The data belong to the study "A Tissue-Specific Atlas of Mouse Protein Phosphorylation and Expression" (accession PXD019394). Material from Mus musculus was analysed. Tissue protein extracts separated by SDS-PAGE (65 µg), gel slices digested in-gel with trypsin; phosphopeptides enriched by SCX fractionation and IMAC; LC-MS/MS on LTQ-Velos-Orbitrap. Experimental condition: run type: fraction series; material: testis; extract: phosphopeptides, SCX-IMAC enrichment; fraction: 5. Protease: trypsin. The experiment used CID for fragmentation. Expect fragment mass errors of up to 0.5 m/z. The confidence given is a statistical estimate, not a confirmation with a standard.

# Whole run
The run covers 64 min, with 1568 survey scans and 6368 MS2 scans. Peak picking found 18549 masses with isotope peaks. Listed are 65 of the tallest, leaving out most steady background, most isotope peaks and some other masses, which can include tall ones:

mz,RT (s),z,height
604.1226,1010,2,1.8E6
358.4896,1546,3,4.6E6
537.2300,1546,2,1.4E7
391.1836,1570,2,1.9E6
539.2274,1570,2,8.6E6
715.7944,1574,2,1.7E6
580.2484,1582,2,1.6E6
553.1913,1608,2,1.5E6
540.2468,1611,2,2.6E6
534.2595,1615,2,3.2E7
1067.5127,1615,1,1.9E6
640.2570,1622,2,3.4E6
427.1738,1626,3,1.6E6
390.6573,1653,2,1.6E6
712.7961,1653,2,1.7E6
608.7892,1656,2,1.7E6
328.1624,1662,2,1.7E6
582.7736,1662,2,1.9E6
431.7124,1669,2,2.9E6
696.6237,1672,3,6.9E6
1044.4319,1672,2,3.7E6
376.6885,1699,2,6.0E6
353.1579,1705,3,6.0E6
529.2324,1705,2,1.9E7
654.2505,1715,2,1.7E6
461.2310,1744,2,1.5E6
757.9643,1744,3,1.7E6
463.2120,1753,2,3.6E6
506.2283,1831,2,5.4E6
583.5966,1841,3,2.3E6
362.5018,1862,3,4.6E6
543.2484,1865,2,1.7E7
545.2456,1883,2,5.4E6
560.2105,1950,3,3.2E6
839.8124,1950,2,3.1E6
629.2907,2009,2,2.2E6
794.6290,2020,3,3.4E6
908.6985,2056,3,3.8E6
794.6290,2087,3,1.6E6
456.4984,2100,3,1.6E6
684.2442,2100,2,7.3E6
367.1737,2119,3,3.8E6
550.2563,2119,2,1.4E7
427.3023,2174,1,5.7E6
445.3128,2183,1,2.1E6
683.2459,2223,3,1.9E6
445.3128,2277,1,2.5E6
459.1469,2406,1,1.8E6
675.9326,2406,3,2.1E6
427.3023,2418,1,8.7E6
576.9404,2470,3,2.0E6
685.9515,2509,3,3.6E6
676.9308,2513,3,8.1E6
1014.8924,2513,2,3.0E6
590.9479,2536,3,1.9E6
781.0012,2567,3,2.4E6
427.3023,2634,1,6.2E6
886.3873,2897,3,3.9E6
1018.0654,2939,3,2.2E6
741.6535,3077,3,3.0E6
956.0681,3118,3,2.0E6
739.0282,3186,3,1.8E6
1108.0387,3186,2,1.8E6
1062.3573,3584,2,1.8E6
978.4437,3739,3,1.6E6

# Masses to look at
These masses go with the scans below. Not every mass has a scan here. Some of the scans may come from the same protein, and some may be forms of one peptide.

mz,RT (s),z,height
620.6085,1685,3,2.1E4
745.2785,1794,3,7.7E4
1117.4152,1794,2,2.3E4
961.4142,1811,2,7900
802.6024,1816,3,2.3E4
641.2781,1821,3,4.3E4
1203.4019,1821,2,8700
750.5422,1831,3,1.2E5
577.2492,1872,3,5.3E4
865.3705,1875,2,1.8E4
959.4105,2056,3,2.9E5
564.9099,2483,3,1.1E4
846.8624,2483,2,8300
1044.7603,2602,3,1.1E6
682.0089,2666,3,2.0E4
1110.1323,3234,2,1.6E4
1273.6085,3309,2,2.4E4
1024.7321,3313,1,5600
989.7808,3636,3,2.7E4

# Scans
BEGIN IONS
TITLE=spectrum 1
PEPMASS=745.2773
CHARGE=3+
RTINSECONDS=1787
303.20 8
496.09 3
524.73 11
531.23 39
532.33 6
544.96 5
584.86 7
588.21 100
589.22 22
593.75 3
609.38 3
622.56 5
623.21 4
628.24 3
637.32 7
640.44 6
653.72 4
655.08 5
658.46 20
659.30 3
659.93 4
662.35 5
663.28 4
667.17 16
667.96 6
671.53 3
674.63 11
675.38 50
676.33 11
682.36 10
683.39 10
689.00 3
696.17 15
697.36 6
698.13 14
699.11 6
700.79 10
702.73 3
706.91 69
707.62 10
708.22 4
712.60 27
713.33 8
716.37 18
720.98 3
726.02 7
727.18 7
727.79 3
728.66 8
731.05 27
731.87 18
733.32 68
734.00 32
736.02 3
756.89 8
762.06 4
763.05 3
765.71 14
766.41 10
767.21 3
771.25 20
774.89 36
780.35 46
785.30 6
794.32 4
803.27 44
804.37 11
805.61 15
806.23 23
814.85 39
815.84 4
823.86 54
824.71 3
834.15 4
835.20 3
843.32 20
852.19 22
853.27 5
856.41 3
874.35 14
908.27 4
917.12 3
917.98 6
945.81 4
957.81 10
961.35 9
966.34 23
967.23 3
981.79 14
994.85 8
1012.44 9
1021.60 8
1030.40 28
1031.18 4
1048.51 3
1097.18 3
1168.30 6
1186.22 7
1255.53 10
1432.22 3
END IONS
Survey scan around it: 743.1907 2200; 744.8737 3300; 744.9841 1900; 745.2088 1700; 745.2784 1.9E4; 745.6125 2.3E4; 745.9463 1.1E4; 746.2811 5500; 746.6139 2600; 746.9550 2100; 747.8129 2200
Possible peptides: {"RYS[Phospho]GDSDS[Phospho]SASSAQSGPMGAR": "35%", "RYS[Phospho]GDS[Phospho]DSSASSAQSGPMGAR": "20%", "RYSGDS[Phospho]DS[Phospho]SASSAQSGPMGAR": "10%", "RYS[Phospho]GDSDSS[Phospho]ASSAQSGPMGAR": "10%"}
These differ only in where the modification sits.
Source protein: GAS2-like protein 1 (Gas2l1, Q8JZP9), if the peptide is right
Identified fragments (top candidate): y11^2 at 524.73 | y5 at 531.23 | y5 13C at 532.33 | b10-H3PO4^2 at 544.96 | y6 at 588.21 | y6 13C at 589.22 | b10^2 at 593.75 | b11^2 at 637.32 | b13-H3PO4^2 at 667.17 | y7 at 675.38 | y7 13C at 676.33 | precursor-H3PO4^3 at 712.60 | b13^2 at 716.37 | b14-H2O^2 at 771.25 | b15-H3PO4^2 at 774.89 | b14^2 at 780.35 | y8-H2O at 785.30 | y8 at 803.27 | y8 13C at 804.37 | b15-H2O^2 at 814.85 | b15^2 at 823.86 | b16-H2O^2 or b7-H2O at 843.32 | b16^2 or b17-H3PO4^2 at 852.19 | y9-H2O at 856.41 | y9 or y18^2 at 874.35 | b19-H3PO4^2 at 945.81 | y10 at 961.35 | b18^2 at 966.34 | b20-H3PO4^2 at 981.79 | b19^2 at 994.85 | y11 at 1048.51 | b10-H2O at 1168.30 | b10 at 1186.22

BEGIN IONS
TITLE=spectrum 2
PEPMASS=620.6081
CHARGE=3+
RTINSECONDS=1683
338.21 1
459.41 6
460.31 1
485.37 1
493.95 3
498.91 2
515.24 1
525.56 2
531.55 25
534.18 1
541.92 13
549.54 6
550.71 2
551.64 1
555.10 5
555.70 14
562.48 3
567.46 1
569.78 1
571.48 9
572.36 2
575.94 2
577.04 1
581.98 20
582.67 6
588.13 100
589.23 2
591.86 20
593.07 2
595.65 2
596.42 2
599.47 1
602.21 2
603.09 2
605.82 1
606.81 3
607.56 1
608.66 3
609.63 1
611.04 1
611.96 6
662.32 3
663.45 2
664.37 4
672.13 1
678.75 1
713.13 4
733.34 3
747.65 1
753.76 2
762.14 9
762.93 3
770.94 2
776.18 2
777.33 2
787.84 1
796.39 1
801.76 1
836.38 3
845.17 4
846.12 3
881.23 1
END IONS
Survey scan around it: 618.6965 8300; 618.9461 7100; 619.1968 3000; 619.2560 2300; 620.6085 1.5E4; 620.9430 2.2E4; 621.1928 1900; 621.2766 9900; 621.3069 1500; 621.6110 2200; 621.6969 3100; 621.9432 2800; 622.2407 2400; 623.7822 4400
Possible peptides: {"VAS[Phospho]PVNKS[Phospho]PSAMQQQK": "85%", "VAS[Phospho]PVNKSPS[Phospho]AMQQQK": "10%"}
These differ only in where the modification sits.
Source protein: TBC1 domain family member 4 (Tbc1d4, Q8BYJ6)
Identified fragments (top candidate): y8^2 at 459.41 | y9-H3PO4^2 at 493.95 | y4 or y14-H3PO4^3 at 531.55 | b10-NH3^2 or b10-H2O^2 at 555.70 | precursor-H3PO4^3 at 588.13 | y10^2 at 606.81 | y5 at 662.32 | y6 at 733.34 | y13^2 at 762.14

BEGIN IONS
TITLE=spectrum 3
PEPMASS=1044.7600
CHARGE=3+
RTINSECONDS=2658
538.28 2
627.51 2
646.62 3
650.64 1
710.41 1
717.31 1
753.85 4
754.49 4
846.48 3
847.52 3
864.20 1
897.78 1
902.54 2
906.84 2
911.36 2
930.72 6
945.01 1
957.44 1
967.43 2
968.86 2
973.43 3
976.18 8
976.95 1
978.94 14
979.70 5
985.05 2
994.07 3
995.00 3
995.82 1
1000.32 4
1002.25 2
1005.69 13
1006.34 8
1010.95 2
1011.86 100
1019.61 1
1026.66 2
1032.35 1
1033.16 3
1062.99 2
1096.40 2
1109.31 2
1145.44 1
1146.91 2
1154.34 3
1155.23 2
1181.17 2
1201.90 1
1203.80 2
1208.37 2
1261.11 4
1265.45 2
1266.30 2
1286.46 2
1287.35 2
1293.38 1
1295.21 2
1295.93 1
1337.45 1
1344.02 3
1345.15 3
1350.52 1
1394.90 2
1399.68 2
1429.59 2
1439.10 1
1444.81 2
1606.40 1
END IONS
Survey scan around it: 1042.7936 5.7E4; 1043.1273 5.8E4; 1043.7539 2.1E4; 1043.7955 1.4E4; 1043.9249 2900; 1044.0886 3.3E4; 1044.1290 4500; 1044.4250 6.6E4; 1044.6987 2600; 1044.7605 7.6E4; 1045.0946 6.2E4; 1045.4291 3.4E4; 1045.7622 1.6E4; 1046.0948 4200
Possible peptides: unassigned

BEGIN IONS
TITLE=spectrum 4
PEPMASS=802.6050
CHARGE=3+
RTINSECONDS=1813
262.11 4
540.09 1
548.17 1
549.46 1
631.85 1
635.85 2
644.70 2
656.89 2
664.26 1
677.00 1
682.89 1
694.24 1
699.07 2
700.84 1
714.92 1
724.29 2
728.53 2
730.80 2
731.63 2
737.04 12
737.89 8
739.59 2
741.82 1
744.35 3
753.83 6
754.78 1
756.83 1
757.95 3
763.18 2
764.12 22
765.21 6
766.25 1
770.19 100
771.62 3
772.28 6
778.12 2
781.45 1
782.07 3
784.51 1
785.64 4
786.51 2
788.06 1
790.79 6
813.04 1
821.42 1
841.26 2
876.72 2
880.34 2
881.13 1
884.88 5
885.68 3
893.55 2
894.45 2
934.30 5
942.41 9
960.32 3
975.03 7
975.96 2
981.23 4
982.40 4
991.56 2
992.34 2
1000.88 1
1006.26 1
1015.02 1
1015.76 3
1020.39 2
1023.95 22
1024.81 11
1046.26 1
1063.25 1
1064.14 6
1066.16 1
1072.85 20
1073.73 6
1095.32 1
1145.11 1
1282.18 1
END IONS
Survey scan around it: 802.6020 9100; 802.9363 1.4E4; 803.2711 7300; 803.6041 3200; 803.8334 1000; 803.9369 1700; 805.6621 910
Possible peptides: {"TC[Carbamidomethyl]YDS[Phospho]EDS[Phospho]GHLTDSEC[Carbamidomethyl]NQK": "95%"}
Source protein: Ubiquitin carboxyl-terminal hydrolase 54 (Usp54, Q8BL06)
Identified fragments: b2 at 262.11 | y12^2 at 728.53 | y13-H3PO4^2 at 737.04 | b12^2 at 764.12 | precursor-H3PO4^3 at 770.19 | b13-H3PO4^2 at 772.28 | y13^2 at 785.64 | y15-H3PO4^2 at 884.88 | y16-H3PO4^2 at 942.41 | b16-H3PO4^2 at 960.32 | y8 at 981.23 | y16-H2O^2 at 982.40 | y16^2 at 991.56 | y17-H3PO4^2 at 1023.95 | y17^2 at 1072.85

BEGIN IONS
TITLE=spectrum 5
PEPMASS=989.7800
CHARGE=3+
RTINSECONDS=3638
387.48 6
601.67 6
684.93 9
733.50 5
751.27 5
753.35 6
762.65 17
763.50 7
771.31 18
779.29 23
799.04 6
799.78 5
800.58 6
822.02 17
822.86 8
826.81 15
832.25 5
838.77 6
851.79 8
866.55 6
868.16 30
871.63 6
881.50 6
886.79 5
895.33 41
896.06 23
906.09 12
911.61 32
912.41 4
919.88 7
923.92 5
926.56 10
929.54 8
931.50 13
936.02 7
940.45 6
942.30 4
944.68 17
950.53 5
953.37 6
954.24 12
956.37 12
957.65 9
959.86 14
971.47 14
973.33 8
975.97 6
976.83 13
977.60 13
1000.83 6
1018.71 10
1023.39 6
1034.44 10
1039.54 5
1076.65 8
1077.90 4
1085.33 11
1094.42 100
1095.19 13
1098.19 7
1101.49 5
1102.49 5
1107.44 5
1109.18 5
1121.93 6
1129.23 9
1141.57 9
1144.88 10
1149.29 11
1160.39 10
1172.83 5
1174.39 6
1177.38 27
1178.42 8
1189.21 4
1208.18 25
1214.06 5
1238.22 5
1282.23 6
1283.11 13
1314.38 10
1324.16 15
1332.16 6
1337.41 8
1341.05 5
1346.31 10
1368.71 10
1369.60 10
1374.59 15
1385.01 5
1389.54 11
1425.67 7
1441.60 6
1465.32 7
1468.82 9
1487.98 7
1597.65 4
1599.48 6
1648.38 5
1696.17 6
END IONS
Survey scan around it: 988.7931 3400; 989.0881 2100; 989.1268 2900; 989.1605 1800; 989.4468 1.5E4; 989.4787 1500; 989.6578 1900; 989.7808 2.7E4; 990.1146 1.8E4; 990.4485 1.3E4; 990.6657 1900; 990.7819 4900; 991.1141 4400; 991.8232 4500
Possible peptides: {"C[Carbamidomethyl]DYINIPTTVFTPLEYGC[Carbamidomethyl]C[Carbamidomethyl]GLSEEK at M+1": "90%"}
Source protein: Thioredoxin reductase 3 (Txnrd3, Q99MD6)
Identified fragments: y10^2 at 601.67 | y13^2 at 771.31 | b6 at 779.29 | y14^2 or y7 at 822.02 | y15^2 at 895.33 | y16^2 at 944.68 | y19-H2O^2 at 1085.33 | y19^2 at 1094.42 | b10-NH3 at 1160.39 | b10 at 1177.38 | b10 13C at 1178.42 | y21^2 at 1208.18 | y11-NH3 at 1314.38 | y23^2 or b23^2 at 1346.31 | b12 at 1425.67

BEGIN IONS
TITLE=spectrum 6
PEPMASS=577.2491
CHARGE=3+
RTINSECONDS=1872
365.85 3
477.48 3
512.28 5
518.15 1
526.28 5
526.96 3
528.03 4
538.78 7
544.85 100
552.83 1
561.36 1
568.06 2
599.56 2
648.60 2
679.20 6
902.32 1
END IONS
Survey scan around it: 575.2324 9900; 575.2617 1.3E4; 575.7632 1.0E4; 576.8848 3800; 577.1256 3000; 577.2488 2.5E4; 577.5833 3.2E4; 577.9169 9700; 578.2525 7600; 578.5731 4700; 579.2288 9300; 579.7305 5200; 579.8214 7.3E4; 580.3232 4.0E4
Possible peptides: {"[Gln->pyro-Glu]-QRS[Phospho]PFPGS[Phospho]PEQTKK": "85%"}
Source protein: tRNA (guanine-N(7)-)-methyltransferase non-catalytic subunit WDR4 (Wdr4, Q9EP82)
Identified fragments: y6^2 at 365.85 | y9^2 at 526.28 | precursor-H3PO4^3 at 544.85 | y11^2 at 648.60 | b8-H3PO4 at 902.32

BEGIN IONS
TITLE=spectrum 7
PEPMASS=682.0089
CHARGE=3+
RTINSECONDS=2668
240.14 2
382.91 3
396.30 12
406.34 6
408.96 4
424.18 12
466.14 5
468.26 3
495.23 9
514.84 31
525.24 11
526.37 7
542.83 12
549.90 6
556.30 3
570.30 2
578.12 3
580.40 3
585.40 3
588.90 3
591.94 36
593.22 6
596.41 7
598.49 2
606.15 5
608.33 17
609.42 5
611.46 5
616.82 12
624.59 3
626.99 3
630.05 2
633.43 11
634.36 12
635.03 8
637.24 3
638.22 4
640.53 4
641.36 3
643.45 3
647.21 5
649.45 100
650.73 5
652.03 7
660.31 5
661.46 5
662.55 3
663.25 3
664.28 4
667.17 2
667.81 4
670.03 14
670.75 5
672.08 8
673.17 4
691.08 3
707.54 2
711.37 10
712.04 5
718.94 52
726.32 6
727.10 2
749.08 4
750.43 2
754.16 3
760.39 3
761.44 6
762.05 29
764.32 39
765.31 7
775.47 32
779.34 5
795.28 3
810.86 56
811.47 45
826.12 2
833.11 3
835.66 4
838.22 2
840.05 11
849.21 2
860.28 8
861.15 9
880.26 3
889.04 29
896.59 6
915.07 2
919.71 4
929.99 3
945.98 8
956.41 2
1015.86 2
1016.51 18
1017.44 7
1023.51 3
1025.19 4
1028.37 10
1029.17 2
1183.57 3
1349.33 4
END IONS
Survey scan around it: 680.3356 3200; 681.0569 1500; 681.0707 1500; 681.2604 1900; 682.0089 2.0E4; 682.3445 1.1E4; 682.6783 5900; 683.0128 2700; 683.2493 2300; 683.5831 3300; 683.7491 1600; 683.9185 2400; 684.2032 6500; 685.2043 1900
Possible peptides: {"GPLGVALART[Phospho]PS[Phospho]PAAGPVPR": "99%"}
Source protein: Inactive phospholipase C-like protein 2 (Plcl2, Q8K394)
Identified fragments: a3 at 240.14 | b5 at 424.18 | y4 at 468.26 | b6 at 495.23 | y10^2 at 514.84 | y5 at 525.24 | y11-H3PO4^2 at 556.30 | b12-H3PO4^2 at 591.94 | b7 at 608.33 | b7 13C at 609.42 | y12-H3PO4^2 at 634.36 | precursor-H3PO4^3 at 649.45 | y13-H3PO4^2 at 670.03 | b15-H3PO4^2 at 711.37 | y13^2 at 718.94 | y14-H3PO4^2 at 726.32 | b15^2 at 760.39 | y15-H3PO4^2 at 762.05 | y8 at 764.32 | y8 13C at 765.31 | y14^2 at 775.47 | y15^2 at 810.86 | y17-H3PO4^2 at 840.05 | y17^2 at 889.04 | b10 at 1016.51 | b10 13C at 1017.44 | y10 at 1028.37

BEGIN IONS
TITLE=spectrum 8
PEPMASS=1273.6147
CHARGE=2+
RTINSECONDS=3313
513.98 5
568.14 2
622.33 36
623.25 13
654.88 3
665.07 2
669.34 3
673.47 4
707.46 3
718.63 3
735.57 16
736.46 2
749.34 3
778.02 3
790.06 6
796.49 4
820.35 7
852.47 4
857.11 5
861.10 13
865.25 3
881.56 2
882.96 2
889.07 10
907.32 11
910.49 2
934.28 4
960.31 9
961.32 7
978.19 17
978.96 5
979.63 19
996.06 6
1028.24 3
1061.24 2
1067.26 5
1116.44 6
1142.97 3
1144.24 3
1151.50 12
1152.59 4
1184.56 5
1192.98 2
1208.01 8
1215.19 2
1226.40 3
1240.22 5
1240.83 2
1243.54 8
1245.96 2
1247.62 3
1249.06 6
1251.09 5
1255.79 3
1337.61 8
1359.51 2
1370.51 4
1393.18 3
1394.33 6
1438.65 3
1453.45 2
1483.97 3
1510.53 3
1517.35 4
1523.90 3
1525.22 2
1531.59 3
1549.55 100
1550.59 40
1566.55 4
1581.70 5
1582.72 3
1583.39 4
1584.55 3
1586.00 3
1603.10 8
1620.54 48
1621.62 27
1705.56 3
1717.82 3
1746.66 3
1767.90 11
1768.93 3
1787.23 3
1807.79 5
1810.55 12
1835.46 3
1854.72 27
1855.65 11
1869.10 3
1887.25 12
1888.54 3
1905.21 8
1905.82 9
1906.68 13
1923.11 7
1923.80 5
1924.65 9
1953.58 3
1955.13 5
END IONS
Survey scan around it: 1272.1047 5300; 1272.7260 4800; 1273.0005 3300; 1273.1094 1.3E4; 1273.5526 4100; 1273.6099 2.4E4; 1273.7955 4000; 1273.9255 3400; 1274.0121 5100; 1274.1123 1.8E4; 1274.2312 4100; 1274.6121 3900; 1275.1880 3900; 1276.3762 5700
Possible peptides: not identified

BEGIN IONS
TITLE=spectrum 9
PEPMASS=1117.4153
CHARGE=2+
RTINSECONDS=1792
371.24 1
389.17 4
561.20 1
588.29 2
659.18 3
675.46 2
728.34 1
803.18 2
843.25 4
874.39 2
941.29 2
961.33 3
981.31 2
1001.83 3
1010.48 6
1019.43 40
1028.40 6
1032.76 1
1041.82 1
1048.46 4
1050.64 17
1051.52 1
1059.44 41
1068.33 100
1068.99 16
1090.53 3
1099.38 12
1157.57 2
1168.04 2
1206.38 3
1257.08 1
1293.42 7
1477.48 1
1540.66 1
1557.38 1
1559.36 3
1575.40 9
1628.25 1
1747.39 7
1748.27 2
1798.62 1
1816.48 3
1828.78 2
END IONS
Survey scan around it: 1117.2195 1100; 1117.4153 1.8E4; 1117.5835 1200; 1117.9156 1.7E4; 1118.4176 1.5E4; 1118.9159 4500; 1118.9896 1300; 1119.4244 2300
Possible peptides: {"RYS[Phospho]GDS[Phospho]DSSASSAQSGPMGAR": "95%"}
Source protein: GAS2-like protein 1 (Gas2l1, Q8JZP9)
Identified fragments: b3-H3PO4 at 389.17 | b5-H3PO4 at 561.20 | b5 at 659.18 | b7-H3PO4 at 843.25 | y9 at 874.39 | b7 at 941.29 | y10 at 961.33 | y11 at 1048.46 | precursor-H3PO4^2 at 1068.33 | y13 at 1206.38 | y14 at 1293.42 | y16-H3PO4 at 1477.48 | b14 at 1559.36 | y16 at 1575.40 | y18 at 1747.39 | y18 13C at 1748.27 | y19-H3PO4 at 1816.48

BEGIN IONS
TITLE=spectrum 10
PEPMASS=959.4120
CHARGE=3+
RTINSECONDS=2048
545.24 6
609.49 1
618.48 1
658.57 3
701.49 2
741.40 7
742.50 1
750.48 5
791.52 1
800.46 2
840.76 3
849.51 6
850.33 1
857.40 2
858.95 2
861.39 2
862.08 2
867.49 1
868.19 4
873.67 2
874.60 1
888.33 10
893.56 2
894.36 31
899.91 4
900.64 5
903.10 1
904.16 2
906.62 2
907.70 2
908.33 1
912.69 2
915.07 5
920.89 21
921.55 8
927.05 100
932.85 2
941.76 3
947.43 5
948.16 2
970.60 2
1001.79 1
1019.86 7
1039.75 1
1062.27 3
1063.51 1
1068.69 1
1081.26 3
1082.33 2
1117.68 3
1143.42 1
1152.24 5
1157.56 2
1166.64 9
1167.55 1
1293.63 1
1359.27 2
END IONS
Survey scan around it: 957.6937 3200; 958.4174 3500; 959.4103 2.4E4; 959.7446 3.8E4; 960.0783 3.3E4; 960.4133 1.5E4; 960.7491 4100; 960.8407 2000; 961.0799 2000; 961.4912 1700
Possible peptides: {"TGTFS[Phospho]PQRGS[Phospho]PTPSPRPGS[Phospho]PVPGSER": "45%", "TGTFS[Phospho]PQRGSPT[Phospho]PSPRPGS[Phospho]PVPGSER": "15%", "TGT[Phospho]FSPQRGS[Phospho]PTPSPRPGS[Phospho]PVPGSER": "10%", "T[Phospho]GTFSPQRGS[Phospho]PTPSPRPGS[Phospho]PVPGSER": "5%"}
These differ only in where the modification sits.
Source protein: GAS2-like protein 1 (Gas2l1, Q8JZP9), if the peptide is right
Identified fragments (top candidate): y5 at 545.24 | y7 at 741.40 | y7 13C at 742.50 | y14^2 at 750.48 | y16-H3PO4^2 at 800.46 | y16^2 at 849.51 | b8-H3PO4 at 857.40 | b16-H3PO4^2 at 858.95 | y18-H3PO4^2 at 912.69 | precursor-H3PO4^3 at 927.05 | y10 at 1062.27 | b21-H3PO4^2 at 1117.68 | y21^2 at 1152.24 | b21^2 at 1166.64

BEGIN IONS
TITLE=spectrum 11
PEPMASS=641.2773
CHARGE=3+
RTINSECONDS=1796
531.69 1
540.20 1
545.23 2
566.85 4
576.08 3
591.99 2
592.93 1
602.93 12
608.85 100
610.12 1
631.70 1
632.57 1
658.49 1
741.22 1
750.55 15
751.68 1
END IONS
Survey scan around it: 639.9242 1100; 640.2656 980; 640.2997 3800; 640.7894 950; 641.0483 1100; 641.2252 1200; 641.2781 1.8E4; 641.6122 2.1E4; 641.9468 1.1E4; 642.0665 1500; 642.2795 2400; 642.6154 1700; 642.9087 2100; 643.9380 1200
Possible peptides: {"GS[Phospho]PTPSPRPGS[Phospho]PVPGSER": "70%", "GSPT[Phospho]PSPRPGS[Phospho]PVPGSER": "10%"}
These differ only in where the modification sits.
Source protein: GAS2-like protein 1 (Gas2l1, Q8JZP9), if the peptide is right
Identified fragments (top candidate): y16^3 at 566.85 | precursor-H3PO4^3 at 608.85 | y14^2 at 750.55

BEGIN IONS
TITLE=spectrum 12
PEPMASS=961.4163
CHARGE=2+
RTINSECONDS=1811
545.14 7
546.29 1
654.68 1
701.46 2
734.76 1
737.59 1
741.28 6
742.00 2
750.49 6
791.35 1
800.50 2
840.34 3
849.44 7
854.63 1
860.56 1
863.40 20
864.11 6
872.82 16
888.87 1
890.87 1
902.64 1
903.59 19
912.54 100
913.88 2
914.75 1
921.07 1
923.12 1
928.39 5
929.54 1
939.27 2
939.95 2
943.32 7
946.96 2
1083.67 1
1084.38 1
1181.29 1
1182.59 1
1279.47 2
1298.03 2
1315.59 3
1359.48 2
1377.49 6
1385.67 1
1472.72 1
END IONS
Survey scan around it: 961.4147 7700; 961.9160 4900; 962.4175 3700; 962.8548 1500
Possible peptides: {"GS[Phospho]PTPSPRPGS[Phospho]PVPGSER": "70%", "GS[Phospho]PTPS[Phospho]PRPGSPVPGSER": "15%", "GSPT[Phospho]PSPRPGS[Phospho]PVPGSER": "10%"}
These differ only in where the modification sits.
Source protein: GAS2-like protein 1 (Gas2l1, Q8JZP9)
Identified fragments (top candidate): y5 at 545.14 | y5 13C at 546.29 | y14-H3PO4^2 at 701.46 | y7 at 741.28 | y14^2 at 750.49 | y16-H2O^2 at 840.34 | y16^2 at 849.44 | precursor-H3PO4^2 at 912.54 | b13-H3PO4 at 1279.47 | y12 at 1315.59 | b13-H2O at 1359.48 | b13 at 1377.49

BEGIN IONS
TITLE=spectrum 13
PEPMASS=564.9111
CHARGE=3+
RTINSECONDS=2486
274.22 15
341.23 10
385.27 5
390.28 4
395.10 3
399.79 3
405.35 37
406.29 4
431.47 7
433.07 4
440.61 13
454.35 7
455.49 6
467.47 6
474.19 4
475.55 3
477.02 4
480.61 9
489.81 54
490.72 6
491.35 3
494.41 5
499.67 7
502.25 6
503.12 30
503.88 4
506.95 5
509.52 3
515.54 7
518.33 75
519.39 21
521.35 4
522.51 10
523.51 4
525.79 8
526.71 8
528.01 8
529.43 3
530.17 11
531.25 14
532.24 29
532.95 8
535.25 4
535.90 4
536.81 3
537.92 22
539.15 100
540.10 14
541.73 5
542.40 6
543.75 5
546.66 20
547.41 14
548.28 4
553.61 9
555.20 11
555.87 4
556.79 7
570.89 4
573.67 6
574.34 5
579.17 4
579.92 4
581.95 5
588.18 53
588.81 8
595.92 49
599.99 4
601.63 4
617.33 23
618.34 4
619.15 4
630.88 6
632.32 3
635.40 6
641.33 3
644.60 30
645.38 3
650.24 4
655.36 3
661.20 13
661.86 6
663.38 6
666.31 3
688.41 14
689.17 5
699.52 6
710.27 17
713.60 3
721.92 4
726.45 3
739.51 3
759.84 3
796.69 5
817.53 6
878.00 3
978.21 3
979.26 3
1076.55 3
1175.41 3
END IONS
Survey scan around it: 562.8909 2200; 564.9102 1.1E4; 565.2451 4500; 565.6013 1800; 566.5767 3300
Possible peptides: {"S[Phospho]QS[Phospho]REEQAVLMVR": "99%"}
Source protein: GAS2-like protein 1 (Gas2l1, Q8JZP9)
Identified fragments: y2 at 274.22 | b6-H3PO4^2 at 390.28 | y3 at 405.35 | y3 13C at 406.29 | b7-H3PO4^2 at 454.35 | b8-H3PO4^2 at 489.81 | b7^2 at 503.12 | y4 at 518.33 | y4 13C at 519.39 | b8-NH3^2 or b8-H2O^2 at 530.17 | precursor-H3PO4^3 at 532.24 | y9^2 at 537.92 | b8^2 or b9-H3PO4^2 at 539.15 | b9^2 at 588.18 | b10-H3PO4^2 at 595.92 | y5 at 617.33 | y5 13C at 618.34 | b10^2 at 644.60 | b5-H3PO4 at 650.24 | b11-H3PO4^2 at 661.20 | y6 at 688.41 | b11^2 at 710.27 | b12^2 at 759.84 | b9 at 1175.41

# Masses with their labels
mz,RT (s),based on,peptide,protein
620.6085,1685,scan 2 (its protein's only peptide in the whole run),VAS[Phospho]PVNKS[Phospho]PSAMQQQK (site uncertain),Tbc1d4 (rests on one peptide)
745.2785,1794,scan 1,RYS[Phospho]GDSDS[Phospho]SASSAQSGPMGAR (only a guess),"Gas2l1, if the peptide is right"
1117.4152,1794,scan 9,RYS[Phospho]GDS[Phospho]DSSASSAQSGPMGAR,Gas2l1
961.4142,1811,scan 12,GS[Phospho]PTPSPRPGS[Phospho]PVPGSER (site uncertain),Gas2l1
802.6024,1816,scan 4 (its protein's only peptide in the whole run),TC[Carbamidomethyl]YDS[Phospho]EDS[Phospho]GHLTDSEC[Carbamidomethyl]NQK,Usp54 (rests on one peptide)
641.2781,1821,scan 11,GS[Phospho]PTPSPRPGS[Phospho]PVPGSER (uncertain),"Gas2l1, if the peptide is right"
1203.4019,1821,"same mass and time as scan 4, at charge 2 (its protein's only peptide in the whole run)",TC[Carbamidomethyl]YDS[Phospho]EDS[Phospho]GHLTDSEC[Carbamidomethyl]NQK,Usp54 (rests on one peptide)
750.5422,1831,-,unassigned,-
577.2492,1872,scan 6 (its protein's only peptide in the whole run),[Gln->pyro-Glu]-QRS[Phospho]PFPGS[Phospho]PEQTKK,Wdr4 (rests on one peptide)
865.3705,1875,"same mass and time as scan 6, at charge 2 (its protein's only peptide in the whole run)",[Gln->pyro-Glu]-QRS[Phospho]PFPGS[Phospho]PEQTKK,Wdr4 (rests on one peptide)
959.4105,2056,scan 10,TGTFS[Phospho]PQRGS[Phospho]PTPSPRPGS[Phospho]PVPGSER (only a guess),"Gas2l1, if the peptide is right"
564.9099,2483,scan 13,S[Phospho]QS[Phospho]REEQAVLMVR,Gas2l1
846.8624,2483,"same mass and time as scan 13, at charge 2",S[Phospho]QS[Phospho]REEQAVLMVR,Gas2l1
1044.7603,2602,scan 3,unassigned,-
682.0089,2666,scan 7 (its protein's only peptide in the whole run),GPLGVALART[Phospho]PS[Phospho]PAAGPVPR,Plcl2 (rests on one peptide)
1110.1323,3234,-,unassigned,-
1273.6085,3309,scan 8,unassigned,-
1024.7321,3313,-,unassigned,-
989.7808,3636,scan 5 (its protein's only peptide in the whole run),C[Carbamidomethyl]DYINIPTTVFTPLEYGC[Carbamidomethyl]C[Carbamidomethyl]GLSEEK at M+1,Txnrd3 (rests on one peptide)

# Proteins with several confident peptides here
- Scans 9, 12 and 13: 3 peptides of GAS2-like protein 1 (Gas2l1, Q8JZP9). These scans cover residues 296-313, 350-370 and 436-448 of its 678 residues. Scans 1, 10 and 11 may belong here too.